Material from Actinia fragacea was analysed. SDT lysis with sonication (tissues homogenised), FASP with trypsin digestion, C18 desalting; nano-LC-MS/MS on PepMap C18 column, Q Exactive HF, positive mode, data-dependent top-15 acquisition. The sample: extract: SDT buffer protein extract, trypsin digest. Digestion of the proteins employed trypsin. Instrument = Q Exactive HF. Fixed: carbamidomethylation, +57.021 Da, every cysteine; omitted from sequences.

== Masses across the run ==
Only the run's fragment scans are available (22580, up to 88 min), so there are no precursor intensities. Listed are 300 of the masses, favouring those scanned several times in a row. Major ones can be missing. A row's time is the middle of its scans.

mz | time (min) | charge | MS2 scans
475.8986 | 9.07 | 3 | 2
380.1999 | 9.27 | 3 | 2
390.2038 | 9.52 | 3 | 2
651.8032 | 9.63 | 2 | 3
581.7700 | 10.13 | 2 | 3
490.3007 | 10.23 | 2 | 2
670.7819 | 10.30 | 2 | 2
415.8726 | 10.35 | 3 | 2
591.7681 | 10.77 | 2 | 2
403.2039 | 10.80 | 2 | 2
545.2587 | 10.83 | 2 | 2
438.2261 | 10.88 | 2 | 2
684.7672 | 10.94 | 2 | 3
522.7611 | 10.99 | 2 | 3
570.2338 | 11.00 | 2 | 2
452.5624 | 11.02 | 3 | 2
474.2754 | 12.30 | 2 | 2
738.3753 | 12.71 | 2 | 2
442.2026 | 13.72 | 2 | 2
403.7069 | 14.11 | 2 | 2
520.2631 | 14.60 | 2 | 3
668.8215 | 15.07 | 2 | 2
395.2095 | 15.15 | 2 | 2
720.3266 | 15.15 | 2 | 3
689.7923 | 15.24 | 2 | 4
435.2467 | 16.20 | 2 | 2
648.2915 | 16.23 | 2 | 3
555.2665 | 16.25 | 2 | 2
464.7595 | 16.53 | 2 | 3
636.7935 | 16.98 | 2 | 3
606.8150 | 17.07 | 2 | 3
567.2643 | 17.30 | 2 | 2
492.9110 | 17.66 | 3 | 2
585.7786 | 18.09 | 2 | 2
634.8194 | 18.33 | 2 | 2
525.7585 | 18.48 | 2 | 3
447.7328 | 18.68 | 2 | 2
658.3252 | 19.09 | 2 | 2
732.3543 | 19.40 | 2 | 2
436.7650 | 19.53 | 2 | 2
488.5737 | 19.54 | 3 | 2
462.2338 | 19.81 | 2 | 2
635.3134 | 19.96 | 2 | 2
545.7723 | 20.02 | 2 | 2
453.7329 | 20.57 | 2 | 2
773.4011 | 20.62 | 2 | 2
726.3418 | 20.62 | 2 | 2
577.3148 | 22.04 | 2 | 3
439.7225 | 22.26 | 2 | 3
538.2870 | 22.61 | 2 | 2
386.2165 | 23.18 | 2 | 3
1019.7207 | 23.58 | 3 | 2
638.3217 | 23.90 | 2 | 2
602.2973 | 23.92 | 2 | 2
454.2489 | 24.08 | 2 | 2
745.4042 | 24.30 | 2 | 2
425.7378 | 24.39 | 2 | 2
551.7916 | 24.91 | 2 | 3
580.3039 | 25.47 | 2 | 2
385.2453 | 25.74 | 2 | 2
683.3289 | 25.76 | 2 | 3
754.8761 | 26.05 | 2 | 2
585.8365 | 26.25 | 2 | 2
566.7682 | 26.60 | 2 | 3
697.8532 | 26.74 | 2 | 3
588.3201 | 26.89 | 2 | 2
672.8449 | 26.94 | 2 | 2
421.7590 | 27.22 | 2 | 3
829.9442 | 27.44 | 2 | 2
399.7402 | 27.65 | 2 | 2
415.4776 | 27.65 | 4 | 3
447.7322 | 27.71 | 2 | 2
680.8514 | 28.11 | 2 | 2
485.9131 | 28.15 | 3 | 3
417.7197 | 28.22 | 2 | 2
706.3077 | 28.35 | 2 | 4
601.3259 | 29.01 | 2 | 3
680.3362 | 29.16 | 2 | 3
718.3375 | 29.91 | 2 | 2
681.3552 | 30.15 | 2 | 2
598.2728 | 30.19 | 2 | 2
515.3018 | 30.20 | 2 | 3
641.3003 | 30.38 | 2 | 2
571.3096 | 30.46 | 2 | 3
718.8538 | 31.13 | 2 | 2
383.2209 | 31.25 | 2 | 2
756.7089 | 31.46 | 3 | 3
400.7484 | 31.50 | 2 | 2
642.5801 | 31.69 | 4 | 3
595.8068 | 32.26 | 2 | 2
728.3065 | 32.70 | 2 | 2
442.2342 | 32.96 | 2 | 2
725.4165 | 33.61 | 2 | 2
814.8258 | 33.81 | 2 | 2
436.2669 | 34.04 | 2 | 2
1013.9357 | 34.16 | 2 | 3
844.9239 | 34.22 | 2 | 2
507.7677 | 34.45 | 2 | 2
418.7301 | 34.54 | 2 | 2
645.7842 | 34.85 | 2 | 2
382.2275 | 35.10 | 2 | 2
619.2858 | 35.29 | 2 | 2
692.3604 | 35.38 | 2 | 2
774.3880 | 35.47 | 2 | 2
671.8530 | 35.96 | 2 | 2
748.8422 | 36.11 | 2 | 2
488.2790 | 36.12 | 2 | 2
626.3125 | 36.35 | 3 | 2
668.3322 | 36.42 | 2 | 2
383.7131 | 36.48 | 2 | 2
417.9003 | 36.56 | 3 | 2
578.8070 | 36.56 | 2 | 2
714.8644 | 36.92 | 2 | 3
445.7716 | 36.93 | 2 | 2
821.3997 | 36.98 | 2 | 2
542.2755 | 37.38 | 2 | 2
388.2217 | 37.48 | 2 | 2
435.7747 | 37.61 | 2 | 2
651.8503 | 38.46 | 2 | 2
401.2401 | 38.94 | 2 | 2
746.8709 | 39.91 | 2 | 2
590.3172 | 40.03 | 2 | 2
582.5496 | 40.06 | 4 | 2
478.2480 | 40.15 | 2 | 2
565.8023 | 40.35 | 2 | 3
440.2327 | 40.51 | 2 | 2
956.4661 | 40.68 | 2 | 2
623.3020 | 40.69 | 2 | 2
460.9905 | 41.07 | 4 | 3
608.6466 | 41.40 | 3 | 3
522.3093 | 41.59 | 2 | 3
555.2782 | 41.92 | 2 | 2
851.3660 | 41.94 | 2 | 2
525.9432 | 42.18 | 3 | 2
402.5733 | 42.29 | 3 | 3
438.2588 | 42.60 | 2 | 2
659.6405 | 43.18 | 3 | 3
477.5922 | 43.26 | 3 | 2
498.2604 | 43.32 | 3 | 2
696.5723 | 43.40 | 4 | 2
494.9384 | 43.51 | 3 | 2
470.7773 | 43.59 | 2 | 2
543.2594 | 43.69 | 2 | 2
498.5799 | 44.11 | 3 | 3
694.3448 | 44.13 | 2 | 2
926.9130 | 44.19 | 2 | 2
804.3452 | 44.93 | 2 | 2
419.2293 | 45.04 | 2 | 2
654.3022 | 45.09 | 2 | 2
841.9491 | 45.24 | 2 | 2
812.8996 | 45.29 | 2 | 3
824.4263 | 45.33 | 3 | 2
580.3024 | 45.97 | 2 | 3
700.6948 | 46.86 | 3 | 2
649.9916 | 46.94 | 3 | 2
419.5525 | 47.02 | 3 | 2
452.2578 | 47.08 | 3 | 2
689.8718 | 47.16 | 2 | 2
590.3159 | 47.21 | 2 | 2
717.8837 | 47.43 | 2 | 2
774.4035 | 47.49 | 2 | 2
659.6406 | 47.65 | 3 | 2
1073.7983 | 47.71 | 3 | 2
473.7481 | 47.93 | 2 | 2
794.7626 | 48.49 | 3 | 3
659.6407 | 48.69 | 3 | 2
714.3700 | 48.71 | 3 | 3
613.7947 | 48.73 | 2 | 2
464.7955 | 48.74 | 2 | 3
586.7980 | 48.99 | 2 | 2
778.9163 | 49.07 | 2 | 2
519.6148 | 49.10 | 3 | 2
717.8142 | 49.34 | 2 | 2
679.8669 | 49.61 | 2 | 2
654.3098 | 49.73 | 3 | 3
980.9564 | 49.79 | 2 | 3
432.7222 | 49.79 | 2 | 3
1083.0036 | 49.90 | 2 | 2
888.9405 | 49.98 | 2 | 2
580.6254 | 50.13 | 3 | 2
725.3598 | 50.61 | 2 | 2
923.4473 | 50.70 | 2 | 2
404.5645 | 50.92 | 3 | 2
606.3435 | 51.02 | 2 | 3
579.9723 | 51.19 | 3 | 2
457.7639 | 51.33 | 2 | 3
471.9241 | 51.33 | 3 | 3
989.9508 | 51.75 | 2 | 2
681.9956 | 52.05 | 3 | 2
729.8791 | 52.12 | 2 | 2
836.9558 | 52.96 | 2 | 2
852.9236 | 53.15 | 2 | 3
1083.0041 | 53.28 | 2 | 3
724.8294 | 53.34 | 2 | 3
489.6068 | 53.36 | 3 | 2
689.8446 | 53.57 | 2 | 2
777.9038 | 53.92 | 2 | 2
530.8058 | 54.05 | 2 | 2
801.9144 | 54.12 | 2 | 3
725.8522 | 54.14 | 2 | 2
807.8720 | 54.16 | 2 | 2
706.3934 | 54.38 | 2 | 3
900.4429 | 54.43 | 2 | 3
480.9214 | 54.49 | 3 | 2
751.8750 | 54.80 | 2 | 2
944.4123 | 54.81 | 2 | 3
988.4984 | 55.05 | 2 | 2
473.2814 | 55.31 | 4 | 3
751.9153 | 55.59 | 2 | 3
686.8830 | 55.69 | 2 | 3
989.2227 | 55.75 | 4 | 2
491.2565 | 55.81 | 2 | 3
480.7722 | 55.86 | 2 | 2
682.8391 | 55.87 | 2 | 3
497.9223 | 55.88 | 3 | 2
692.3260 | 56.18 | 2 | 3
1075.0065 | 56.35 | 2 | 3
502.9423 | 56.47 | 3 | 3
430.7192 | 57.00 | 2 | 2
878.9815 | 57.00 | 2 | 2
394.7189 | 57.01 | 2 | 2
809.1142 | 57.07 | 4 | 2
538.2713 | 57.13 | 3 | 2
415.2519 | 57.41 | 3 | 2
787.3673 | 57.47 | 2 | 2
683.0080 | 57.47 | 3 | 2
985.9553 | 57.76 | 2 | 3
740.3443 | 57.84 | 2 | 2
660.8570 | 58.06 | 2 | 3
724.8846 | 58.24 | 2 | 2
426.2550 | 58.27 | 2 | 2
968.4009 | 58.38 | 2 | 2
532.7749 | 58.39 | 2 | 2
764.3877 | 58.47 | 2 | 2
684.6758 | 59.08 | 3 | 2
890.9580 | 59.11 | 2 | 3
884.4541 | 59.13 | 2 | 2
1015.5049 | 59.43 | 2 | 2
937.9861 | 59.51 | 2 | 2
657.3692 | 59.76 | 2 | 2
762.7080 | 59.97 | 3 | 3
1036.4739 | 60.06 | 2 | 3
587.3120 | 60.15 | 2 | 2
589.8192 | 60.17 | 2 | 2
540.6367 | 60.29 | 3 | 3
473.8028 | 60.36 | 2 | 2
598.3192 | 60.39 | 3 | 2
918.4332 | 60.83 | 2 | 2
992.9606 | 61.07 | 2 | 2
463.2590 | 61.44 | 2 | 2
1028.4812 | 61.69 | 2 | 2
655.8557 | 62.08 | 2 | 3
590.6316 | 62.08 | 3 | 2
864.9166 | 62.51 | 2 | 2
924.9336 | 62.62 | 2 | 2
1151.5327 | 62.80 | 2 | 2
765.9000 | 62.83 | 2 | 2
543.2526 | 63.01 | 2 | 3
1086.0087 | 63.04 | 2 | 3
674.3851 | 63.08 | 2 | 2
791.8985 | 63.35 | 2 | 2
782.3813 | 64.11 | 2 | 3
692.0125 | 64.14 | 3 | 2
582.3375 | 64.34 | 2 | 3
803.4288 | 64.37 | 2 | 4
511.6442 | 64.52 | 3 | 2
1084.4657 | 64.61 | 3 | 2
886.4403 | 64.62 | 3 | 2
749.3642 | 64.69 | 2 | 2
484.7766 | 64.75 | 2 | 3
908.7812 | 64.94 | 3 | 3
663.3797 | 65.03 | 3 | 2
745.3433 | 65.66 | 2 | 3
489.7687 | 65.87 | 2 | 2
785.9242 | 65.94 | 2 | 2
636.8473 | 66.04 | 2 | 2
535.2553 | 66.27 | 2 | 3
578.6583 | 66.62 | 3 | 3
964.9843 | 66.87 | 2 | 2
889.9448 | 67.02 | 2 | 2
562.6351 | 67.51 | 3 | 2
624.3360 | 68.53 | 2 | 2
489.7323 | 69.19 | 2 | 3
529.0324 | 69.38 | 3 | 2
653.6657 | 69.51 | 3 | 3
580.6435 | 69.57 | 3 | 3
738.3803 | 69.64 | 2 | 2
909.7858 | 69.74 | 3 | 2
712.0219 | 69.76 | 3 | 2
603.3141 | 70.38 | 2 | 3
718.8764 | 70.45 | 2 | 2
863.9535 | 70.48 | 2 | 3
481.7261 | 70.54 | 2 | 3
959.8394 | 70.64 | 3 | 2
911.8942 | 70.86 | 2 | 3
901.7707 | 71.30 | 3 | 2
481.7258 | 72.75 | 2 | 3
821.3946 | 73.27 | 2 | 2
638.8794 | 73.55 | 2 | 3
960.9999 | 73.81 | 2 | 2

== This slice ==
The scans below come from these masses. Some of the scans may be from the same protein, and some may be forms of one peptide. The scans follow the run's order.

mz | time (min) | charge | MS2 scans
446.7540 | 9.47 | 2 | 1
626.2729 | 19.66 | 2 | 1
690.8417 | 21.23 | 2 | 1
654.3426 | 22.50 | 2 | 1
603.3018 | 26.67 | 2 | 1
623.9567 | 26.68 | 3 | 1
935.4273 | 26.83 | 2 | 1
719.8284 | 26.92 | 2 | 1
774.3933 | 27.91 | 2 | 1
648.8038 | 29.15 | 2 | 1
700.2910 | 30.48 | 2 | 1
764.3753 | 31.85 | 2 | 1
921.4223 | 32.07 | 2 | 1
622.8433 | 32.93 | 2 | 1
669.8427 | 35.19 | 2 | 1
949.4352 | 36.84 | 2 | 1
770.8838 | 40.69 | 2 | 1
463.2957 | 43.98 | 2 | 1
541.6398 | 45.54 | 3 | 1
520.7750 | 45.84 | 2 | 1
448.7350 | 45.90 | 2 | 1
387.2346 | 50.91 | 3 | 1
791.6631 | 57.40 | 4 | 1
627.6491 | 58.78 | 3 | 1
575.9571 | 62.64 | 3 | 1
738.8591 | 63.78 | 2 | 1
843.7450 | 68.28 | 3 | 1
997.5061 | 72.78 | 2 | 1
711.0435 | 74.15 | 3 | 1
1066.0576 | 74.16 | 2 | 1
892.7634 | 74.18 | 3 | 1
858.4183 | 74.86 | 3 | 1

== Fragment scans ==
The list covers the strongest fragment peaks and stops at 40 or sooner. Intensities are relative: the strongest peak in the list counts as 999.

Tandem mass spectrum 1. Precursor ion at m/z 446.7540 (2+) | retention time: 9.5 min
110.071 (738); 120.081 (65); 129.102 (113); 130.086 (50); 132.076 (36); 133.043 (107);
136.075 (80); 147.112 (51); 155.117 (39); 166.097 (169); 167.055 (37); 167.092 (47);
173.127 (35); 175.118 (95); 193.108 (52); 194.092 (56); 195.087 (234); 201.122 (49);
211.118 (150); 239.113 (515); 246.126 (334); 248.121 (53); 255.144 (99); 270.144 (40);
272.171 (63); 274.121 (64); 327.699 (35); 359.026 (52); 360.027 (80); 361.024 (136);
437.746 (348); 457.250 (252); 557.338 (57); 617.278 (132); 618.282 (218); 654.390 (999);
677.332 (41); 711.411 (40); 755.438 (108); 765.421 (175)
Best hit: HTPATIPR (high, 98%)
Source protein: Pericentriolar material 1 protein-like isoform X1 (LOC116292407, A0A6P8HI87, Actinia tenebrosa)
Matched peaks: H immonium 110.071, y1 175.118, a2 211.118, b2 239.113, y2-NH3 255.144, internal TPA 270.144, y2 272.171, y6 2+ 327.699, p-H2O 2+ 437.746, y5 557.338, y6 654.390, y7 755.438

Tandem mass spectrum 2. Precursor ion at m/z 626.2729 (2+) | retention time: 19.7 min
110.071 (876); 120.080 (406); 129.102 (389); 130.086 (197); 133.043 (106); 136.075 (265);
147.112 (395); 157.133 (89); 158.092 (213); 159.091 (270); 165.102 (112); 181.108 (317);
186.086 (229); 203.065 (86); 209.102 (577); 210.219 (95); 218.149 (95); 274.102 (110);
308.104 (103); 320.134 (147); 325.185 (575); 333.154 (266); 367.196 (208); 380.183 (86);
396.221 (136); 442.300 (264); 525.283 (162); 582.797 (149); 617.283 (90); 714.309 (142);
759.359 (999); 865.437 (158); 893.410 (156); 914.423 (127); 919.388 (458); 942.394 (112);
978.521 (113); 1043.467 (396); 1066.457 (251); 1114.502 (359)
Best hit: NAFCPTEEQR (low, 55%)
Source protein: Uncharacterized protein LOC116295164 (LOC116295164, A0A6P8I1K6, Actinia tenebrosa), if the peptide is right
Matched peaks: F immonium 120.080, C(cam) immonium 133.043, a2 158.092, b2 186.086, b3 333.154, y6 2+ 380.183, y6 759.359, y7 919.388, y8 1066.457

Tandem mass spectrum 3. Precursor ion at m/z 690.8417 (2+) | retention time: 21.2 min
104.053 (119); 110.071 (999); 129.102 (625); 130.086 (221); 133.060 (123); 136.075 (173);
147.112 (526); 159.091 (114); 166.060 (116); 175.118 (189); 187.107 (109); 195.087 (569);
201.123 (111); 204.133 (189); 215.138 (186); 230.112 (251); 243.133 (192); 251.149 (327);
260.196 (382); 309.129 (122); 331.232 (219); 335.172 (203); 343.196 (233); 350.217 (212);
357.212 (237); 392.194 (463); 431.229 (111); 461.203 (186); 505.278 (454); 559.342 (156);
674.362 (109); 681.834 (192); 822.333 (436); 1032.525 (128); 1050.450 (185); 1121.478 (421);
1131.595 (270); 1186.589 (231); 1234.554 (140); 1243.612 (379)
Best hit: HGGGPETADVEALK (high, 99%)
Source protein: c-Myc-binding protein-like (LOC116305318, A0A6P8IUT4, Actinia tenebrosa)
Matched peaks: H immonium 110.071, y1-H2O 129.102, y1-NH3 130.086, y1 147.112, b2 195.087, y2 260.196, b4 309.129, y3 331.232, b10 2+ 461.203, y5 559.342, y6 674.362, p-H2O 2+ 681.834, b9 822.333, b11 1050.450, b12 1121.478, y12 1186.589, b13 1234.554, y13 1243.612

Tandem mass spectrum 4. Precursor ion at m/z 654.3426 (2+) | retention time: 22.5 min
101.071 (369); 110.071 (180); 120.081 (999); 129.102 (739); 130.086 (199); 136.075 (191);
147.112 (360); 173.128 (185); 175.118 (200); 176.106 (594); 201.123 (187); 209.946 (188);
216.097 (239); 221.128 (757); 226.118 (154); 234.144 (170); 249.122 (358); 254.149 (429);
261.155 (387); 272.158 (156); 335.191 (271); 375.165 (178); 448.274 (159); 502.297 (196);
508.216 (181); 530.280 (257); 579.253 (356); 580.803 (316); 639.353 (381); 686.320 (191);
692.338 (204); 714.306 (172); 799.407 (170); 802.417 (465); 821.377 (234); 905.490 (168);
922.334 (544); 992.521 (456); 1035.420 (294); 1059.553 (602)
Best hit: VSQSNTELLTSK picked at isotope +1 (medium, 80%); else VSQ[Deamidated]SNTELLTSK (very low, 5%)
A deamidated peptide is hard to tell from a heavier isotope of the unmodified one.
Source protein: Outer dense fiber protein 2-like (LOC116304927, A0A6P8IUH0, Actinia tenebrosa)
Matched peaks under the best match: Q immonium 101.071, y1-H2O 129.102, y1-NH3 130.086, y1 147.112, y2 234.144, y3 335.191, y4 448.274, y8 905.490, y9 992.521

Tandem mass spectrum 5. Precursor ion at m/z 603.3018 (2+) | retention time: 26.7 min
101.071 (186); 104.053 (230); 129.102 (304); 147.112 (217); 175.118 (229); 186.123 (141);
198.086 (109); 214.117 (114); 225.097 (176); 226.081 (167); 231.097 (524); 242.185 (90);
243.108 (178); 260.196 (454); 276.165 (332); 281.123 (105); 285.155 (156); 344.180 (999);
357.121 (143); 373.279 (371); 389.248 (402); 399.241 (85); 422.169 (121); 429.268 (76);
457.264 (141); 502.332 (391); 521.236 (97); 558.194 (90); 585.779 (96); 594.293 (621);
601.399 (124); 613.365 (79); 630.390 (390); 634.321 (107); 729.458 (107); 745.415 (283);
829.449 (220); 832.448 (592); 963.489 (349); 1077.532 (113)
Best hit: QNMSDQIITR (high, 99%)
Source protein: Heat shock factor-binding protein 1 (LOC116299072, A0A6P8ICN9, Actinia tenebrosa)
Matched peaks: a1 101.071, M immonium 104.053, y1 175.118, b2-H2O 225.097, b2-NH3 226.081, b2 243.108, y2 276.165, b3-NH3 357.121, y3 389.248, y4 502.332, b5-H2O 558.194, p-H2O 2+ 594.293, y5-NH3 613.365, y5 630.390, y6 745.415, y7 832.448, y8 963.489, y9 1077.532

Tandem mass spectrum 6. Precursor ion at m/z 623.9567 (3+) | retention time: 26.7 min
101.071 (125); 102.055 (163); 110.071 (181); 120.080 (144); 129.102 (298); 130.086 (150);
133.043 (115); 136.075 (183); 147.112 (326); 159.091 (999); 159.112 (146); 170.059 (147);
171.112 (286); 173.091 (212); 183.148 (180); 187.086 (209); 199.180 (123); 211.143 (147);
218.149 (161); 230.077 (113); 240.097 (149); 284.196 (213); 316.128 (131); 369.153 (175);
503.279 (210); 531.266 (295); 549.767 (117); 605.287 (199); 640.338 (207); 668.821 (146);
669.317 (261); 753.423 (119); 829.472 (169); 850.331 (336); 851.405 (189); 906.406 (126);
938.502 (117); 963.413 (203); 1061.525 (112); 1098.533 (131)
Best hit: EAWEQQCGQLHGEVAK (high, 99%)
Source protein: Pericentriolar material 1 protein-like isoform X1 (LOC116292407, A0A6P8HI87, Actinia tenebrosa)
Matched peaks: Q immonium 101.071, a1 102.055, H immonium 110.071, y1-H2O 129.102, y1-NH3 130.086, C(cam) immonium 133.043, y1 147.112, W immonium 159.091, y3 2+ 159.112, internal VA 171.112, a2 173.091, y2 218.149, internal WE 316.128, b3-H2O 369.153, y5 503.279, y10 2+ 549.767, y11-NH3 2+ 605.287, y6 640.338, y12-H2O 2+ 668.821, y12-NH3 2+ 669.317, y7 753.423, y9 938.502, y10 1098.533

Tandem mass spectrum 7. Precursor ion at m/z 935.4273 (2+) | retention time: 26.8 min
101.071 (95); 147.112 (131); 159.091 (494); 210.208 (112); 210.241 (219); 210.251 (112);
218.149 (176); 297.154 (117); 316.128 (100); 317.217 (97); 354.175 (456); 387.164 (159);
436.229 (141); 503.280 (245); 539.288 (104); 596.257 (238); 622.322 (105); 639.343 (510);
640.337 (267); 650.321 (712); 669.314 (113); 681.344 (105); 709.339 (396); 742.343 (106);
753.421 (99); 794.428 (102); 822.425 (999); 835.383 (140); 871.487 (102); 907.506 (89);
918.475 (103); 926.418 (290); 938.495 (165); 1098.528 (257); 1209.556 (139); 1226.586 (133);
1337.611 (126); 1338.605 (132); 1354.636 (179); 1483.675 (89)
The same neutral mass as scan 6, at another charge and at about the same time. Shared peaks include scan 6's y1, y2, y5, y6, y7, y9 and y10.
Best hit: EAWEQQCGQLHGEVAK (high, 99%)
Source protein: Pericentriolar material 1 protein-like isoform X1 (LOC116292407, A0A6P8HI87, Actinia tenebrosa)
Matched peaks: Q immonium 101.071, y1 147.112, W immonium 159.091, y2 218.149, internal WE 316.128, y3 317.217, b3 387.164, internal GQLH 436.229, y5 503.280, y6-H2O 622.322, y6 640.337, y12-NH3 2+ 669.314, y13 2+ 742.343, y7 753.421, y14 2+ 835.383, p-H2O 2+ 926.418, y9 938.495, y10 1098.528, y11-NH3 1209.556, y11 1226.586, y12-NH3 1337.611, y12-NH3 M+1 1338.605, y12 1354.636, y13 1483.675

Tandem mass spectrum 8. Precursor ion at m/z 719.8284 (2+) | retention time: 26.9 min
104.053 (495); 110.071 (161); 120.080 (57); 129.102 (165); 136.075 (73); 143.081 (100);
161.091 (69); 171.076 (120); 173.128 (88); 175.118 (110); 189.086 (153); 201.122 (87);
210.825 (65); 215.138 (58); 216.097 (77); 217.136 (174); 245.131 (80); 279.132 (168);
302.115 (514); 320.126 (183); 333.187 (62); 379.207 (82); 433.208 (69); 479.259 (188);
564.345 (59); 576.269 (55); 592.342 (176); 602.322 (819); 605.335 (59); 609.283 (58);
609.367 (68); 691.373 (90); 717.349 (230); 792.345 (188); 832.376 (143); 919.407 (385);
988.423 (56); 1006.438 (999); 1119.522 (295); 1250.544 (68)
Best hit: STMLSSDDPTASAR (high, 99%)
Source protein: Eukaryotic translation initiation factor 3 subunit M (LOC116304035, A0A6P8IRN8, Actinia tenebrosa)
Matched peaks: M immonium 104.053, a2 161.091, b2-H2O 171.076, internal LS-CO 173.128, y1 175.118, b2 189.086, internal LS 201.122, internal ML-CO 217.136, internal ML 245.131, b3-H2O 302.115, b3 320.126, y3 333.187, b4 433.208, y6 602.322, y7 717.349, y8 832.376, y9 919.407, y10-H2O 988.423, y10 1006.438, y11 1119.522

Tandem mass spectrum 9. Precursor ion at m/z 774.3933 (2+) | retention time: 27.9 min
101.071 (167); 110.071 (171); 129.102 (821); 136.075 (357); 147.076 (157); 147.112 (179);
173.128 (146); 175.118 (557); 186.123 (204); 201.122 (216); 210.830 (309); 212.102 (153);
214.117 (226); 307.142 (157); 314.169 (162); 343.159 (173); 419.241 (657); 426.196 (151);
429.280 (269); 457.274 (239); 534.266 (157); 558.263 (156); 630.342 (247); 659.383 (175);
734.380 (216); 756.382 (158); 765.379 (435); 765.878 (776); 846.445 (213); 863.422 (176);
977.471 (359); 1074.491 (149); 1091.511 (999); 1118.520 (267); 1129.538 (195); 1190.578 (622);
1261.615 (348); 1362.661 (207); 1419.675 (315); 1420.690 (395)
Best hit: KGTAVNNESIDIMR (high, 99%)
Source protein: Uncharacterized protein LOC116295164 (LOC116295164, A0A6P8I1K6, Actinia tenebrosa)
Matched peaks: internal SI-CO 173.128, y1 175.118, b2 186.123, internal SI 201.122, internal VN 214.117, y3 419.241, a5 429.280, b5 457.274, y4 534.266, y6 734.380, p-H2O 2+ 765.379, p-NH3 2+ 765.878, y7 863.422, y8 977.471, y9-NH3 1074.491, y9 1091.511, b11 1129.538, y10 1190.578, y11 1261.615, y12 1362.661, y13 1419.675, y13 M+1 1420.690

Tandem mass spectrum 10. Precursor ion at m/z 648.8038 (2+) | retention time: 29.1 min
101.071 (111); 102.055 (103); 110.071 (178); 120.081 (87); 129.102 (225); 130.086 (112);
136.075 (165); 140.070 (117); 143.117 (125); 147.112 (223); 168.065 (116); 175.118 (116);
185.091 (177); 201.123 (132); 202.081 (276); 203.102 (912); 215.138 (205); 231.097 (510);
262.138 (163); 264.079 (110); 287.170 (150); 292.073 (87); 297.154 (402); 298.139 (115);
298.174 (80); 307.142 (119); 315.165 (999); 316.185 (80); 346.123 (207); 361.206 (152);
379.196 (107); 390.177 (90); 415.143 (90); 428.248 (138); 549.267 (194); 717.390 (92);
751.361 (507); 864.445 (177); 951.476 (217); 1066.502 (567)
Best hit: TEDSLTTGMVDK (high, 99%)
Source protein: Pericentriolar material 1 protein-like isoform X1 (LOC116292407, A0A6P8HI87, Actinia tenebrosa)
Matched peaks: E immonium 102.055, y1-H2O 129.102, y1-NH3 130.086, y1 147.112, internal SL 201.123, a2 203.102, internal LT 215.138, b2 231.097, y2 262.138, internal LTT-H2O 298.174, internal LTT 316.185, b3 346.123, y3 361.206, b4-H2O 415.143, y5 549.267, y7 751.361, y8 864.445, y9 951.476, y10 1066.502

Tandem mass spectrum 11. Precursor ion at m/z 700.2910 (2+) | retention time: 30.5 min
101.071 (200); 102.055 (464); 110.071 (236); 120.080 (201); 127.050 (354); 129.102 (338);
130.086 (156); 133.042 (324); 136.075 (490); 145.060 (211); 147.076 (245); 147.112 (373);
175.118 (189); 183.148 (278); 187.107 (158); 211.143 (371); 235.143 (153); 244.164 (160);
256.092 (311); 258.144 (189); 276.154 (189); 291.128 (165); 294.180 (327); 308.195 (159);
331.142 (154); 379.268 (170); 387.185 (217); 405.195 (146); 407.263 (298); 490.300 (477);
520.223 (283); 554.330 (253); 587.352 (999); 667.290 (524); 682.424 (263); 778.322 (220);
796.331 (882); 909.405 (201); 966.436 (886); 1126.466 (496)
Best hit: GSECGIEFDEEK (high, 99%)
Source protein: Dolichyl-diphosphooligosaccharide--protein glycosyltransferase 48 kDa subunit (LOC116293889, A0A6P8HLG9, Actinia tenebrosa)
Matched peaks: E immonium 102.055, F immonium 120.080, b2-H2O 127.050, y1-H2O 129.102, y1-NH3 130.086, C(cam) immonium 133.042, b2 145.060, y1 147.112, b3-H2O 256.092, y2-H2O 258.144, y2 276.154, internal CGI 331.142, y3-H2O 387.185, y3 405.195, y4 520.223, y5 667.290, y6-H2O 778.322, y6 796.331, y8 966.436, y9 1126.466

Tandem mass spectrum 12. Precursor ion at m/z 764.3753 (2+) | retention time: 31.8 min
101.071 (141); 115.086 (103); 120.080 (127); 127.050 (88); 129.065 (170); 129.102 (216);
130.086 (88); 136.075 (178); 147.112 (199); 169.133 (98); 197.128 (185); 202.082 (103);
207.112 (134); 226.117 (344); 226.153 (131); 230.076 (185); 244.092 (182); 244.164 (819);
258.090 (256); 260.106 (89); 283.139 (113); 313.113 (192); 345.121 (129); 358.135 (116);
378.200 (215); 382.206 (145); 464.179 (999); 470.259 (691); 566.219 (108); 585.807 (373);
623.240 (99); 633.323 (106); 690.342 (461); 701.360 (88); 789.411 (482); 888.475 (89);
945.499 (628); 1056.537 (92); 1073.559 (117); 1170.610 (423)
Best hit: GADNPQGVVGYPEPK (high, 99%)
Source protein: Heterogeneous nuclear ribonucleoprotein R-like (LOC116302305, A0A6P8IKW7, Actinia tenebrosa)
Matched peaks: a2 101.071, b2 129.065, y1-H2O 129.102, y1-NH3 130.086, Y immonium 136.075, y1 147.112, internal DN-CO 202.082, internal PQ 226.117, y2-H2O 226.153, internal DN 230.076, b3 244.092, y2 244.164, internal PQG 283.139, b4 358.135, internal PQGV 382.206, y4 470.259, b6-NH3 566.219, y11 2+ 585.807, b7-NH3 623.240, y5 633.323, y6 690.342, y7 789.411, y8 888.475, y9 945.499, y10-NH3 1056.537, y10 1073.559, y11 1170.610

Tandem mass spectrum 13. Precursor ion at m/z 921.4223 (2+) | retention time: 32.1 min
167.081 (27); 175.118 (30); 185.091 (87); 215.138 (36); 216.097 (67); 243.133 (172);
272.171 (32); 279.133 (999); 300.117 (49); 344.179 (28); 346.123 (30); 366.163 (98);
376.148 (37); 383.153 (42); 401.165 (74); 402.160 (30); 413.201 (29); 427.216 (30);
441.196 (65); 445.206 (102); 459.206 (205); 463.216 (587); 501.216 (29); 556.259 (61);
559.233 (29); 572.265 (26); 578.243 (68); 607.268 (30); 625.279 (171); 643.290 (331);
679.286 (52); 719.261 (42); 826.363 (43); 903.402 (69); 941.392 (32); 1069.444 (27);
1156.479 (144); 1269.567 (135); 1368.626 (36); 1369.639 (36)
Best hit: SQADAVLSQDSTYQGDR picked at isotope +1 (fairly high, 90%)
Source protein: Regulator of nonsense transcripts 1-like (LOC116299947, A0A6P8IDS2, Actinia tenebrosa)
Matched peaks: y1 175.118, b2 216.097, b4 402.160, b6 572.265, y7 826.363, y8 941.392, y9 1069.444, y10 1156.479, y11 1269.567, y12 1368.626, y12 M+1 1369.639

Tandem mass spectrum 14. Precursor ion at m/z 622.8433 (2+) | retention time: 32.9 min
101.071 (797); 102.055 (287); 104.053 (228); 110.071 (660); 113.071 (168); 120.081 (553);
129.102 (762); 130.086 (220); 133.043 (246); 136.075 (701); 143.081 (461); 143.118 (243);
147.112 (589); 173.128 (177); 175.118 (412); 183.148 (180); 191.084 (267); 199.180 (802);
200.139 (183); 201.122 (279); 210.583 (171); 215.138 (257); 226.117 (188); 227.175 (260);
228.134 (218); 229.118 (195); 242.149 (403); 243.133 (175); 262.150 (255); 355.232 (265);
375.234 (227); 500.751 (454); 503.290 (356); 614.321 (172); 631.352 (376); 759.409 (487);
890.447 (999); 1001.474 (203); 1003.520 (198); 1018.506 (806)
Best hit: LLQMQQQLSR (high, 99%)
Source protein: Pericentriolar material 1 protein-like isoform X1 (LOC116292407, A0A6P8HI87, Actinia tenebrosa)
Matched peaks: Q immonium 101.071, M immonium 104.053, internal LS-CO 173.128, y1 175.118, a2 199.180, internal LS 201.122, b2 227.175, internal LQ 242.149, y2 262.150, b3 355.232, y3 375.234, y8-H2O 2+ 500.751, y4 503.290, y5 631.352, y6 759.409, y7 890.447, y8-NH3 1001.474, y8 1018.506

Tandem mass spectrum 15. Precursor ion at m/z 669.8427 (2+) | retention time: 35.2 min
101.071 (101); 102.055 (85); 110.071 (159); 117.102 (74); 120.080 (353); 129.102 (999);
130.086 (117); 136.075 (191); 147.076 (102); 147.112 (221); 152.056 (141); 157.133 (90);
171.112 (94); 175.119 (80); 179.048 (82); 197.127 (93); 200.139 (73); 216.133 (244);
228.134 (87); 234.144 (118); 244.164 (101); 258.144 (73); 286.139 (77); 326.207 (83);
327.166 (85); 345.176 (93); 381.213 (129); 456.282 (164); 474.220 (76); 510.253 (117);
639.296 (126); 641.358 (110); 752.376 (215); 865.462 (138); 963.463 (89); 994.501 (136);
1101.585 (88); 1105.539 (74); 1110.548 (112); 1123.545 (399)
Best hit: SKEEILEEFSK (high, 99%)
Source protein: Heterogeneous nuclear ribonucleoprotein R-like (LOC116302305, A0A6P8IKW7, Actinia tenebrosa)
Matched peaks: E immonium 102.055, F immonium 120.080, y1-H2O 129.102, y1-NH3 130.086, y1 147.112, b2 216.133, y2 234.144, internal KE 258.144, b3-H2O 327.166, b3 345.176, y3 381.213, b4 474.220, y4 510.253, y5 639.296, y6 752.376, y7 865.462, y8 994.501, b9 1105.539, y9 1123.545

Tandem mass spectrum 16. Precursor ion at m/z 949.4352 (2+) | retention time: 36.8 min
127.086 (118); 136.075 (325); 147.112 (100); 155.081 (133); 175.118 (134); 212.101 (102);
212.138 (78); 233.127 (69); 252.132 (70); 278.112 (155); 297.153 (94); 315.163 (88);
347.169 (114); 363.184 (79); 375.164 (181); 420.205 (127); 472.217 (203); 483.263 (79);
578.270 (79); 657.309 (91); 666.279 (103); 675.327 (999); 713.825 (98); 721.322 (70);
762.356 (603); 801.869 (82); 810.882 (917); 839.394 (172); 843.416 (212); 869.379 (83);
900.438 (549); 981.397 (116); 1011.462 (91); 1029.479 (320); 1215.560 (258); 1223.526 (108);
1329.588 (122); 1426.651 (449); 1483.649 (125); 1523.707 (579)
Best hit: YGGPPPNWEGPAPGTGSEK (high, 99%)
Source protein: Heterogeneous nuclear ribonucleoprotein R-like (LOC116302305, A0A6P8IKW7, Actinia tenebrosa)
Matched peaks: internal GP-CO 127.086, Y immonium 136.075, y1 147.112, internal GP 155.081, internal PN 212.101, internal GPP 252.132, b3 278.112, a4 347.169, y3 363.184, b4 375.164, y4 420.205, b5 472.217, y6 578.270, y7-H2O 657.309, b7-NH3 666.279, y7 675.327, y14 2+ 713.825, internal PPPNWE 721.322, y15 2+ 762.356, y16-H2O 2+ 801.869, y16 2+ 810.882, y17 2+ 839.394, y9 843.416, b8 869.379, y10 900.438, b9-NH3 981.397, y11-H2O 1011.462, y11 1029.479, y12 1215.560, b12 1223.526, y13 1329.588, y14 1426.651, y15 1523.707

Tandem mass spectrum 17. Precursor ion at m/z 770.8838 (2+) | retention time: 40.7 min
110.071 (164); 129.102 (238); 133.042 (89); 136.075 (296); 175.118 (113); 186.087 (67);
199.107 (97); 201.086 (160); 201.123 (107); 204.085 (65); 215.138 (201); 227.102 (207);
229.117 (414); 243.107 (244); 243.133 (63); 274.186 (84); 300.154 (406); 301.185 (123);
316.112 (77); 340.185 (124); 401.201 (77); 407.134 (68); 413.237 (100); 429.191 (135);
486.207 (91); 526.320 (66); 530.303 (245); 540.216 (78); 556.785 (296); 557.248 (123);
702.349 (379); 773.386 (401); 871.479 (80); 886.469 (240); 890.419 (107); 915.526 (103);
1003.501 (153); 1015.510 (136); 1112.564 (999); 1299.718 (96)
Best hit: IDAEPELAGDGNALR (high, 99%)
Source protein: Pericentriolar material 1 protein-like isoform X1 (LOC116292407, A0A6P8HI87, Actinia tenebrosa)
Matched peaks: y1 175.118, internal NA 186.087, internal EP-CO 199.107, internal AE 201.086, a2 201.123, internal EL-CO 215.138, internal EP 227.102, b2 229.117, internal GNA 243.107, internal EL 243.133, b3 300.154, internal DAE 316.112, internal PEL 340.185, a4 401.201, b4 429.191, y5 530.303, y11 2+ 556.785, y7 702.349, y8 773.386, y9 886.469, y10 1015.510, y11 1112.564

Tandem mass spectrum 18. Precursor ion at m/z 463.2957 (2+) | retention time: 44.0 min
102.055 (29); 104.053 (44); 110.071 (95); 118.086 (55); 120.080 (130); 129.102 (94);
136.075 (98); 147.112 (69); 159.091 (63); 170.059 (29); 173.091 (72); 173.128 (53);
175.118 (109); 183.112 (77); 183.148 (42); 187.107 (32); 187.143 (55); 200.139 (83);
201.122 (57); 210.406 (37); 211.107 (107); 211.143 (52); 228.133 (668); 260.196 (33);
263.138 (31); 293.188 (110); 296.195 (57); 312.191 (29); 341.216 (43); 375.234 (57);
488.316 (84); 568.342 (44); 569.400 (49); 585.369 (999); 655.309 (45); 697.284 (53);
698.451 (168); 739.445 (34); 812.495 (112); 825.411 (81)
Best hit: INIPITVR (high, 99%)
Source protein: DNA replication licensing factor MCM5 (LOC116287577, A0A6P8H3U6, Actinia tenebrosa)
Matched peaks: internal TV-CO 173.128, y1 175.118, internal TV-H2O 183.112, internal IP-CO 183.148, a2 200.139, internal TV 201.122, b2-NH3 211.107, internal IP 211.143, b2 228.133, y5 2+ 293.188, internal PIT 312.191, b3 341.216, y3 375.234, y4 488.316, y5-NH3 568.342, y5 585.369, y6 698.451, y7 812.495

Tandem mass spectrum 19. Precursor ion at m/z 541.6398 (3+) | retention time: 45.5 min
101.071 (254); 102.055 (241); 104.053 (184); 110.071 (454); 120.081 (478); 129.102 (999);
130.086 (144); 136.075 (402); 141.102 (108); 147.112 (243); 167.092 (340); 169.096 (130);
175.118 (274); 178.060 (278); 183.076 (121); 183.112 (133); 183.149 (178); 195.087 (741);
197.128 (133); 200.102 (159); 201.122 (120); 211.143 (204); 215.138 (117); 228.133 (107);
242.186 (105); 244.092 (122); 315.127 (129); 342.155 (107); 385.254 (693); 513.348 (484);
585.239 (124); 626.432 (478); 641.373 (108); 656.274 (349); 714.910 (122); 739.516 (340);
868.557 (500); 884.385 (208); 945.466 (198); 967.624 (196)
Best hit: GHFDQAVELLKPIR (high, 99%)
Source protein: Tetratricopeptide repeat protein 38 (LOC116298811, A0A6P8I7E4, Actinia tenebrosa)
Matched peaks: Q immonium 101.071, E immonium 102.055, H immonium 110.071, F immonium 120.081, a2 167.092, y1 175.118, internal PI-CO 183.149, b2 195.087, internal QA 200.102, internal PI 211.143, internal LK 242.186, internal DQ 244.092, internal DQA 315.127, b3 342.155, y3 385.254, y4 513.348, b5 585.239, y5 626.432, y11 2+ 641.373, b6 656.274, y12 2+ 714.910, y6 739.516, y7 868.557, b8 884.385, y8 967.624

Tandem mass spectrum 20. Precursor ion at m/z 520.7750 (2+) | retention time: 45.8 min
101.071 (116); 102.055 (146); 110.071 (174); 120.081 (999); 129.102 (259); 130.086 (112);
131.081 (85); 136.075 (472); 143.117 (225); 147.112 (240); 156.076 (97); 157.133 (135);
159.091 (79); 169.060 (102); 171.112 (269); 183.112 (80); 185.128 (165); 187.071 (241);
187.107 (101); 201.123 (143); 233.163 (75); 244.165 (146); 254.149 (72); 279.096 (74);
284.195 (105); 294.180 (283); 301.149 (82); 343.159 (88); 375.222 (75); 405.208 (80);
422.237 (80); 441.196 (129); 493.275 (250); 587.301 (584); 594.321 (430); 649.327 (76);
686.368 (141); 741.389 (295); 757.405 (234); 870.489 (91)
Best hit: EGLFTAQFK (high, 99%)
Source protein: Dolichyl-diphosphooligosaccharide--protein glycosyltransferase 48 kDa subunit (LOC116293889, A0A6P8HLG9, Actinia tenebrosa)
Matched peaks: Q immonium 101.071, a1 102.055, F immonium 120.081, y1-H2O 129.102, y1-NH3 130.086, internal GL-CO 143.117, y1 147.112, b2-H2O 169.060, internal GL 171.112, b2 187.071, y2 294.180, internal TAQ 301.149, y3-NH3 405.208, y3 422.237, y4 493.275, y5 594.321, y6 741.389

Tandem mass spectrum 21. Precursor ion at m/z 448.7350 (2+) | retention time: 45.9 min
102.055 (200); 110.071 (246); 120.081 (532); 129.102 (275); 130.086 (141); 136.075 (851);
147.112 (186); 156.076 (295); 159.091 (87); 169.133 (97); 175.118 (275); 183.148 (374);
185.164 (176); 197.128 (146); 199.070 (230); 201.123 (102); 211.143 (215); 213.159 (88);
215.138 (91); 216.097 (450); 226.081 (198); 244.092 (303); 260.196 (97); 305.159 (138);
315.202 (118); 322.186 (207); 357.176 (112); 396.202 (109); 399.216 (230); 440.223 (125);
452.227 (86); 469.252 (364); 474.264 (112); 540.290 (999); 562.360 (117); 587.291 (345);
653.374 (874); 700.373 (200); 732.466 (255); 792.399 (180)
Best hit: NELAFFR (high, 98%)
Source protein: Pericentriolar material 1 protein-like isoform X1 (LOC116292407, A0A6P8HI87, Actinia tenebrosa)
Matched peaks: E immonium 102.055, F immonium 120.081, y1 175.118, a2 216.097, b2-H2O 226.081, b2 244.092, y2-NH3 305.159, y2 322.186, b3 357.176, p-NH3 2+ 440.223, y3-NH3 452.227, y3 469.252, y4 540.290, y5 653.374

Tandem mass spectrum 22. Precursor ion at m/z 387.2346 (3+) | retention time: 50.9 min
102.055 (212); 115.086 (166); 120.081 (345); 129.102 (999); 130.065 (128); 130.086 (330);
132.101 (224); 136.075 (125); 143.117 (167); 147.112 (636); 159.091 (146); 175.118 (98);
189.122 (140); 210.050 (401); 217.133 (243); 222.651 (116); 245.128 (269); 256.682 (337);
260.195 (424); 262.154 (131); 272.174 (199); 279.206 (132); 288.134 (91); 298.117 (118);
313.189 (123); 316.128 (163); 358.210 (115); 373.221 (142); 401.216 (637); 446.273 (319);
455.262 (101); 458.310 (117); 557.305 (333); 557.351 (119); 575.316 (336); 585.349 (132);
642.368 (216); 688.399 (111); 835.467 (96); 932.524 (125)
Best hit: VKPFIEWLK (high, 99%)
Source protein: Eukaryotic translation initiation factor 5 (LOC116294379, A0A6P8HRS7, Actinia tenebrosa)
Matched peaks: E immonium 102.055, F immonium 120.081, y1-H2O 129.102, y1-NH3 130.086, y1 147.112, W immonium 159.091, y2 260.195, internal PFI 358.210, internal KPF 373.221, y3 446.273, b4-NH3 455.262, y4-H2O 557.305, y4 575.316, y5 688.399, y6 835.467, y7 932.524

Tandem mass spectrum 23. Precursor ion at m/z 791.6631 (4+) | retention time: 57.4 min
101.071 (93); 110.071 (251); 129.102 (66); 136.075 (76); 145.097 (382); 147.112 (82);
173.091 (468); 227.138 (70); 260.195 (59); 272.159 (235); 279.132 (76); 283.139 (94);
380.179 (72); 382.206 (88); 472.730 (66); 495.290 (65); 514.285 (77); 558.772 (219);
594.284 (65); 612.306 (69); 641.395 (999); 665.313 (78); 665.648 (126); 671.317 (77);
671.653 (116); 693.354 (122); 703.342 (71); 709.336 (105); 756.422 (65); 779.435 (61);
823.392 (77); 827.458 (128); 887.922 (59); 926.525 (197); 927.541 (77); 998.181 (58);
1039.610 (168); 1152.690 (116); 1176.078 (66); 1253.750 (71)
Best hit: TAVIDHINHDVSDLDQHTLIVADPGQVIK (high, 99%)
Source protein: Dolichyl-diphosphooligosaccharide--protein glycosyltransferase 48 kDa subunit (LOC116293889, A0A6P8HLG9, Actinia tenebrosa)
Matched peaks: Q immonium 101.071, H immonium 110.071, y1-H2O 129.102, a2 145.097, y1 147.112, b2 173.091, y2 260.195, b3 272.159, internal PGQ 283.139, internal PGQV 382.206, internal PGQVI 495.290, b10 2+ 558.772, y6 641.395, b18 3+ 671.317, b18 3+ M+1 671.653, b13 2+ 709.336, y7 756.422, b15 2+ 823.392, y8 827.458, y9 926.525, y10 1039.610, y11 1152.690, y12 1253.750

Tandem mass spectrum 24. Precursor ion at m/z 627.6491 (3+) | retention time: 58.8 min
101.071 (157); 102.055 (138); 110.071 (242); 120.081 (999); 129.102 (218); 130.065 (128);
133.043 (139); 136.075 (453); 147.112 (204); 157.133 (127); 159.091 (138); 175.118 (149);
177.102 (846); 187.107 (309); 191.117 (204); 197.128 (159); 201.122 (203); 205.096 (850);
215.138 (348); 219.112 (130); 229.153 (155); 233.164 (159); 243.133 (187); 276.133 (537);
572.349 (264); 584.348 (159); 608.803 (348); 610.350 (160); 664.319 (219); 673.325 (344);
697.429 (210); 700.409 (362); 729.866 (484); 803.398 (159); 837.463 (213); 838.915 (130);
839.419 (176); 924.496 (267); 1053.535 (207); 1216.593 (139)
Best hit: GFAFLEYESHQAAALAR (high, 99%)
Source protein: Heterogeneous nuclear ribonucleoprotein R-like (LOC116302305, A0A6P8IKW7, Actinia tenebrosa)
Matched peaks: Q immonium 101.071, E immonium 102.055, H immonium 110.071, F immonium 120.081, Y immonium 136.075, y1 175.118, a2 177.102, internal FA-CO 191.117, b2 205.096, internal LE-CO 215.138, internal FA 219.112, internal LE 243.133, b3 276.133, y6 572.349, y11 2+ 608.803, y12-H2O 2+ 664.319, y12 2+ 673.325, y7 700.409, y13 2+ 729.866, y14 2+ 803.398, y8 837.463, y15 2+ 838.915, y15 2+ M+1 839.419, y9 924.496, y10 1053.535, y11 1216.593

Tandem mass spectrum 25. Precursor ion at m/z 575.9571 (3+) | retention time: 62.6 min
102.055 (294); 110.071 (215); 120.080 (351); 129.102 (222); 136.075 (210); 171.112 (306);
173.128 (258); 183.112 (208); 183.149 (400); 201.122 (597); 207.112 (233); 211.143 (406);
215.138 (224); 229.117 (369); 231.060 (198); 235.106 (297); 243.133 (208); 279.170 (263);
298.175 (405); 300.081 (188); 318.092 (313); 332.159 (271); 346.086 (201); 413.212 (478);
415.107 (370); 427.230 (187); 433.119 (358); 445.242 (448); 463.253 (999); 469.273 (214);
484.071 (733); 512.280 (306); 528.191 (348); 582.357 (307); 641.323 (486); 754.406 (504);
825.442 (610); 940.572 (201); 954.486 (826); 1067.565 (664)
Best hit: LDDDSILEALEVHEK (high, 99%)
Source protein: Pericentriolar material 1 protein-like isoform X1 (LOC116292407, A0A6P8HI87, Actinia tenebrosa)
Matched peaks: E immonium 102.055, H immonium 110.071, y1-H2O 129.102, a2 201.122, y3 2+ 207.112, b2 229.117, internal DDS-H2O 300.081, internal DDS 318.092, internal DDD 346.086, y3 413.212, internal DDDS 433.119, y4 512.280, b5-H2O 528.191, y5 641.323, y6 754.406, y7 825.442, y8 954.486, y9 1067.565

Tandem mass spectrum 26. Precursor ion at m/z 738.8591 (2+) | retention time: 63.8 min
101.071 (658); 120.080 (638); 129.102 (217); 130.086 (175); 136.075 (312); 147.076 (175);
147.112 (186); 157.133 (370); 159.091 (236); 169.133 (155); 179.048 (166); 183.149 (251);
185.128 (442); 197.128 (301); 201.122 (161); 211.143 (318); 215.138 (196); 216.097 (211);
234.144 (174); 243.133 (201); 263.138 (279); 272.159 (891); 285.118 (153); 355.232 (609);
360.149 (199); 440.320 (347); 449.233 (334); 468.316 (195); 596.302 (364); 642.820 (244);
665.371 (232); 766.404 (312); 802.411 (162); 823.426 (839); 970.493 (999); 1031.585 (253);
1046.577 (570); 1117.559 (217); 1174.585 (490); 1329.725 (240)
Best hit: SSQGFFGGLFGSASK (high, 99%)
Source protein: Alpha-soluble NSF attachment protein-like (LOC116298444, A0A6P8IBE6, Actinia tenebrosa)
Matched peaks: Q immonium 101.071, F immonium 120.080, y1-H2O 129.102, y1-NH3 130.086, a2 147.076, y1 147.112, internal SQ 216.097, y2 234.144, b3-H2O 285.118, b4 360.149, y5 449.233, y6 596.302, y13-H2O 2+ 642.820, y8 766.404, y9 823.426, y10 970.493, y11 1117.559, y12 1174.585

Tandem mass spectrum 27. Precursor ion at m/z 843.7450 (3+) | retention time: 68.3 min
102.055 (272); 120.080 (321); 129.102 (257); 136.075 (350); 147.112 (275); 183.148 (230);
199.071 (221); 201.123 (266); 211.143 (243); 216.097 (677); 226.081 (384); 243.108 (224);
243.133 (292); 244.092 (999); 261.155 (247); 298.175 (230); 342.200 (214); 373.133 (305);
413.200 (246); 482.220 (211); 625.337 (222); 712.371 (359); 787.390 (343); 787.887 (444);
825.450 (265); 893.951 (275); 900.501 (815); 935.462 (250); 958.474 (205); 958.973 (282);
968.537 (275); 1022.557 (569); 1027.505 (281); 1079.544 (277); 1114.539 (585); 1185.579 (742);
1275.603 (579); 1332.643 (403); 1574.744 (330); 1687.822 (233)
Best hit: NEEGALEVLNQFASSDLSHVQNK (high, 99%)
Source protein: Heterogeneous nuclear ribonucleoprotein R-like (LOC116302305, A0A6P8IKW7, Actinia tenebrosa)
Matched peaks: E immonium 102.055, F immonium 120.080, y1-H2O 129.102, y1 147.112, internal LS 201.123, a2 216.097, b2-H2O 226.081, internal NQ 243.108, internal LE 243.133, b2 244.092, y2 261.155, internal LEV 342.200, b3 373.133, y5 625.337, y6 712.371, y14 2+ 787.887, y7 825.450, y16 2+ 893.951, y17 2+ 958.474, y17 2+ M+1 958.973, y9 1027.505, y10 1114.539, y11 1185.579, y12 1332.643, y14 1574.744, y15 1687.822

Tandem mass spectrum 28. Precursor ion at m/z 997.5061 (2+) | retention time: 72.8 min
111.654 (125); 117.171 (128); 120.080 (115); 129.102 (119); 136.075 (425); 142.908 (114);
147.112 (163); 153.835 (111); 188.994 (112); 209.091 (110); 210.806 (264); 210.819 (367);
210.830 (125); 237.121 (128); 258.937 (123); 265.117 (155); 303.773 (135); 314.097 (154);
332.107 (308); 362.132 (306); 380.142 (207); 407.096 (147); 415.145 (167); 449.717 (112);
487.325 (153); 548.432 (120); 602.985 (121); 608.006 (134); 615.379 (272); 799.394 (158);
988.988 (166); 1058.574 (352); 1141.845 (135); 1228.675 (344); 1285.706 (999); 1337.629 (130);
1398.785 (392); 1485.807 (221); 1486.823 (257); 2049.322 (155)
Best hit: YTDESLGGLDNTIQNIIK (high, 99%)
Source protein: Tetratricopeptide repeat protein 38 (LOC116298811, A0A6P8I7E4, Actinia tenebrosa)
Matched peaks: y1-H2O 129.102, Y immonium 136.075, y1 147.112, a2 237.121, b2 265.117, internal DES-H2O 314.097, internal DES 332.107, b3-H2O 362.132, b3 380.142, y4 487.325, y5 615.379, p-NH3 2+ 988.988, y9 1058.574, y11 1228.675, y12 1285.706, y13 1398.785, y14 1485.807, y14 M+1 1486.823

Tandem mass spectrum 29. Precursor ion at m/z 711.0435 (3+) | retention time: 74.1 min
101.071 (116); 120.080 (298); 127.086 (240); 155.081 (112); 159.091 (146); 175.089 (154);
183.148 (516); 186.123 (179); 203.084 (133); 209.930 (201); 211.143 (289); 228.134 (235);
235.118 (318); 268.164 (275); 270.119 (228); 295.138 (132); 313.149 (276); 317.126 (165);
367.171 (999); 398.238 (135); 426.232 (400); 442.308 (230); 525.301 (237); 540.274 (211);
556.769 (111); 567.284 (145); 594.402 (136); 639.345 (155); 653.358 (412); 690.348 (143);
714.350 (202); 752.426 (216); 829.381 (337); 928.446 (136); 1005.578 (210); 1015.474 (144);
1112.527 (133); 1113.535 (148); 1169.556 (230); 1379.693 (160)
Best hit: INPTNIVPIGPSVDFSLPHN (high, 99%)
Source protein: Uncharacterized protein LOC116295164 (LOC116295164, A0A6P8I1K6, Actinia tenebrosa)
Matched peaks: F immonium 120.080, internal GP-CO 127.086, internal GP 155.081, internal PI-CO 183.148, internal PI 211.143, b2 228.134, internal PH 235.118, internal PIG 268.164, y2 270.119, internal NPT-H2O 295.138, internal NPT 313.149, y3 367.171, a4 398.238, b4 426.232, internal PTNIV 525.301, b5 540.274, y10 2+ 556.769, y5 567.284, b6 653.358, y13 2+ 690.348, y6 714.350, b7 752.426, y7 829.381, y8 928.446, y9 1015.474, y10 1112.527, y10 M+1 1113.535, y11 1169.556, y13 1379.693

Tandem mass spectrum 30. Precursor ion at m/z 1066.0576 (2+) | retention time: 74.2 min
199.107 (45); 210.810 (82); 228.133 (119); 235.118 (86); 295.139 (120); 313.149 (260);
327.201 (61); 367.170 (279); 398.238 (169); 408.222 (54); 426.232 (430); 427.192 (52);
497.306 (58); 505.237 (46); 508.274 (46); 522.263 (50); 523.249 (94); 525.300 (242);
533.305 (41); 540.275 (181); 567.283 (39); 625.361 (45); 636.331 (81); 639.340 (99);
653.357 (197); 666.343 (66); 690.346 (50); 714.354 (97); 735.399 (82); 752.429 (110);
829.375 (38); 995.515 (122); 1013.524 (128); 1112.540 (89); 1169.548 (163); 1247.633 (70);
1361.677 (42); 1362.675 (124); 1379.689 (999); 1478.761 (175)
Same neutral mass as scan 29, in a different charge state and at about the same time. Shared peaks include that scan's y3, y5, y6, y7, y10, y11, y13 and y13 2+.
Best hit: INPTNIVPIGPSVDFSLPHN (high, 99%)
Source protein: Uncharacterized protein LOC116295164 (LOC116295164, A0A6P8I1K6, Actinia tenebrosa)
Matched peaks: internal PT 199.107, b2 228.133, internal PH 235.118, internal NPT-H2O 295.139, internal NPT 313.149, internal NIV 327.201, y3 367.170, a4 398.238, b4-H2O 408.222, b4 426.232, internal NPTN 427.192, b5-H2O 522.263, b5-NH3 523.249, internal PTNIV 525.300, b5 540.275, y5 567.283, a6 625.361, b6-NH3 636.331, b6 653.357, y13 2+ 690.346, y6 714.354, b7-NH3 735.399, b7 752.429, y7 829.375, y10 1112.540, y11 1169.548, y13-H2O 1361.677, y13-NH3 1362.675, y13 1379.689, y14 1478.761

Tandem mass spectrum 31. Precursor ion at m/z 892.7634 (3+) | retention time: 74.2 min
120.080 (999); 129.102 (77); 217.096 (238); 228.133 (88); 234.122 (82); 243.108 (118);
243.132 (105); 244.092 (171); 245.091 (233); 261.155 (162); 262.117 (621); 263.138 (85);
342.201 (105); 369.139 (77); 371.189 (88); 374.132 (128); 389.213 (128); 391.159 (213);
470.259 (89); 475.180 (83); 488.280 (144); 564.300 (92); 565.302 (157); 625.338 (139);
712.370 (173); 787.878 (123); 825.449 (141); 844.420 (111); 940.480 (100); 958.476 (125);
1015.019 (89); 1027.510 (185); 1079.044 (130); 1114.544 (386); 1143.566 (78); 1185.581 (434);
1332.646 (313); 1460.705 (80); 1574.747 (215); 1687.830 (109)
Compared with scan 27, this peptide measures about 147.06 Da heavier. Shared peaks include that scan's y9, y10, y11, y12, y14, y14 2+, y15 and y17 2+.
Best hit: FNEEGALEVLNQFASSDLSHVQNK (fairly high, 90%)
Source protein: Heterogeneous nuclear ribonucleoprotein R-like (LOC116302305, A0A6P8IKW7, Actinia tenebrosa)
Matched peaks: F immonium 120.080, y1-H2O 129.102, internal LN 228.133, a2 234.122, internal NQ 243.108, internal LE 243.132, internal NE 244.092, b2-NH3 245.091, y2 261.155, b2 262.117, internal LEV 342.201, internal EGAL 371.189, b3-NH3 374.132, y3 389.213, b3 391.159, y4 488.280, y5 625.338, y6 712.370, y14 2+ 787.878, y7 825.449, y15 2+ 844.420, y8 940.480, y17 2+ 958.476, y18 2+ 1015.019, y9 1027.510, y20 2+ 1079.044, y10 1114.544, y21 2+ 1143.566, y11 1185.581, y12 1332.646, y13 1460.705, y14 1574.747, y15 1687.830

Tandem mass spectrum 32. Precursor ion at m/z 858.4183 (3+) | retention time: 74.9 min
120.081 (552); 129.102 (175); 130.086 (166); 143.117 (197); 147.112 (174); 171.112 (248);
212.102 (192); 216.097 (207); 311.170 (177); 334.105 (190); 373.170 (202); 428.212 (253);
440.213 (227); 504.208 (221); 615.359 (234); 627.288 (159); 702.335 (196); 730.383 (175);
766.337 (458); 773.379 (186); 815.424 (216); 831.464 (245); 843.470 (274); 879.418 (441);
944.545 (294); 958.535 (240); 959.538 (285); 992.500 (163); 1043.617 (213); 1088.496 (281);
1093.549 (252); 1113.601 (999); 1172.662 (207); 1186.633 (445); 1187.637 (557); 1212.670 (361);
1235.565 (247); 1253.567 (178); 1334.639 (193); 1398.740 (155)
Best hit: EPENIHDLTGFVQTLLTQM[Oxidation]QDK (fairly high, 90%)
Source protein: Heat shock factor-binding protein 1 (LOC116299072, A0A6P8ICN9, Actinia tenebrosa)
Matched peaks: F immonium 120.081, y1-H2O 129.102, y1-NH3 130.086, y1 147.112, y3-NH3 373.170, y7 2+ 440.213, b11 2+ 627.288, y6-CH4SO 702.335, y6 766.337, y7-CH4SO 815.424, y7 879.418, y8 992.500, b10-H2O 1088.496, y9 1093.549, b11-H2O 1235.565, b11 1253.567, b12-H2O 1334.639

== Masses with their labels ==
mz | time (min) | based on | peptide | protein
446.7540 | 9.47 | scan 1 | HTPATIPR | Pericentriolar material 1 protein-like isoform X1 (A0A6P8HI87)
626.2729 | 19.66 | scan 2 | NAFCPTEEQR (uncertain) | Uncharacterized protein LOC116295164 (A0A6P8I1K6), if the peptide is right
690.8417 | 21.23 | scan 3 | HGGGPETADVEALK | c-Myc-binding protein-like (A0A6P8IUT4)
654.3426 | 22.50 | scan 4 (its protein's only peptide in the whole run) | VSQSNTELLTSK picked at isotope +1 (uncertain) | Outer dense fiber protein 2-like (A0A6P8IUH0) (rests on one peptide)
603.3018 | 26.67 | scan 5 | QNMSDQIITR | Heat shock factor-binding protein 1 (A0A6P8ICN9)
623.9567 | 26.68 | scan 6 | EAWEQQCGQLHGEVAK | Pericentriolar material 1 protein-like isoform X1 (A0A6P8HI87)
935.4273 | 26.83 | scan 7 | EAWEQQCGQLHGEVAK | Pericentriolar material 1 protein-like isoform X1 (A0A6P8HI87)
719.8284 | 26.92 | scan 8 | STMLSSDDPTASAR | Eukaryotic translation initiation factor 3 subunit M (A0A6P8IRN8)
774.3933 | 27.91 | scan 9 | KGTAVNNESIDIMR | Uncharacterized protein LOC116295164 (A0A6P8I1K6)
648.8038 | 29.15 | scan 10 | TEDSLTTGMVDK | Pericentriolar material 1 protein-like isoform X1 (A0A6P8HI87)
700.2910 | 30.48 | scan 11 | GSECGIEFDEEK | Dolichyl-diphosphooligosaccharide--protein glycosyltransferase 48 kDa subunit (A0A6P8HLG9)
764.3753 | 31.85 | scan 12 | GADNPQGVVGYPEPK | Heterogeneous nuclear ribonucleoprotein R-like (A0A6P8IKW7)
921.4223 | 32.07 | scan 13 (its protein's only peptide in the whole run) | SQADAVLSQDSTYQGDR picked at isotope +1 | Regulator of nonsense transcripts 1-like (A0A6P8IDS2) (rests on one peptide)
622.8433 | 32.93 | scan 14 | LLQMQQQLSR | Pericentriolar material 1 protein-like isoform X1 (A0A6P8HI87)
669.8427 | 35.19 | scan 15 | SKEEILEEFSK | Heterogeneous nuclear ribonucleoprotein R-like (A0A6P8IKW7)
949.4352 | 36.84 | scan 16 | YGGPPPNWEGPAPGTGSEK | Heterogeneous nuclear ribonucleoprotein R-like (A0A6P8IKW7)
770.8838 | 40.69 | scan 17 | IDAEPELAGDGNALR | Pericentriolar material 1 protein-like isoform X1 (A0A6P8HI87)
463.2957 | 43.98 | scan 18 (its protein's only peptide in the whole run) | INIPITVR | DNA replication licensing factor MCM5 (A0A6P8H3U6) (rests on one peptide)
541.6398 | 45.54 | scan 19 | GHFDQAVELLKPIR | Tetratricopeptide repeat protein 38 (A0A6P8I7E4)
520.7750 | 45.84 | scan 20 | EGLFTAQFK | Dolichyl-diphosphooligosaccharide--protein glycosyltransferase 48 kDa subunit (A0A6P8HLG9)
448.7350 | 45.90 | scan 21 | NELAFFR | Pericentriolar material 1 protein-like isoform X1 (A0A6P8HI87)
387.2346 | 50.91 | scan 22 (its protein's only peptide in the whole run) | VKPFIEWLK | Eukaryotic translation initiation factor 5 (A0A6P8HRS7) (rests on one peptide)
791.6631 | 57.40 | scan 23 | TAVIDHINHDVSDLDQHTLIVADPGQVIK | Dolichyl-diphosphooligosaccharide--protein glycosyltransferase 48 kDa subunit (A0A6P8HLG9)
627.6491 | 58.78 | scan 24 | GFAFLEYESHQAAALAR | Heterogeneous nuclear ribonucleoprotein R-like (A0A6P8IKW7)
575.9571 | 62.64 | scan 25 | LDDDSILEALEVHEK | Pericentriolar material 1 protein-like isoform X1 (A0A6P8HI87)
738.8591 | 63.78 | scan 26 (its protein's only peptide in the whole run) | SSQGFFGGLFGSASK | Alpha-soluble NSF attachment protein-like (A0A6P8IBE6) (rests on one peptide)
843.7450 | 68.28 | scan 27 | NEEGALEVLNQFASSDLSHVQNK | Heterogeneous nuclear ribonucleoprotein R-like (A0A6P8IKW7)
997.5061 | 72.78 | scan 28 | YTDESLGGLDNTIQNIIK | Tetratricopeptide repeat protein 38 (A0A6P8I7E4)
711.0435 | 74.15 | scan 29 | INPTNIVPIGPSVDFSLPHN | Uncharacterized protein LOC116295164 (A0A6P8I1K6)
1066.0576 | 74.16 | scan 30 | INPTNIVPIGPSVDFSLPHN | Uncharacterized protein LOC116295164 (A0A6P8I1K6)
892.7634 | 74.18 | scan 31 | FNEEGALEVLNQFASSDLSHVQNK | Heterogeneous nuclear ribonucleoprotein R-like (A0A6P8IKW7)
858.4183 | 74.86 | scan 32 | EPENIHDLTGFVQTLLTQM[Oxidation]QDK | Heat shock factor-binding protein 1 (A0A6P8ICN9)

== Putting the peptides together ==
- Scans 1, 6, 7, 10, 14, 17, 21 and 25: 7 peptides of Pericentriolar material 1 protein-like isoform X1 (LOC116292407, A0A6P8HI87, Actinia tenebrosa). These scans cover residues 116-123, 550-564, 864-873, 1176-1191, 1651-1662, 1905-1911 and 2227-2241 of its 2258 residues.
- Scans 5 and 32: 2 peptides of Heat shock factor-binding protein 1 (LOC116299072, A0A6P8ICN9, Actinia tenebrosa). These scans cover residues 13-34 and 36-45 of its 74 residues.
- Scans 9, 29 and 30: 2 peptides of Uncharacterized protein LOC116295164 (LOC116295164, A0A6P8I1K6, Actinia tenebrosa). These scans cover residues 111-124 and 277-296 of its 300 residues. Scan 2 may belong here too.
- Scans 11, 20 and 23: 3 peptides of Dolichyl-diphosphooligosaccharide--protein glycosyltransferase 48 kDa subunit (LOC116293889, A0A6P8HLG9, Actinia tenebrosa). These scans cover residues 125-165 and 356-364 of its 442 residues.
- Scans 12, 15, 16, 24, 27 and 31: 6 peptides of Heterogeneous nuclear ribonucleoprotein R-like (LOC116302305, A0A6P8IKW7, Actinia tenebrosa). These scans cover residues 54-77, 133-151, 247-257, 279-295 and 574-588 of its 636 residues.
- Scans 19 and 28: 2 peptides of Tetratricopeptide repeat protein 38 (LOC116298811, A0A6P8I7E4, Actinia tenebrosa). These scans cover residues 43-60 and 388-401 of its 467 residues.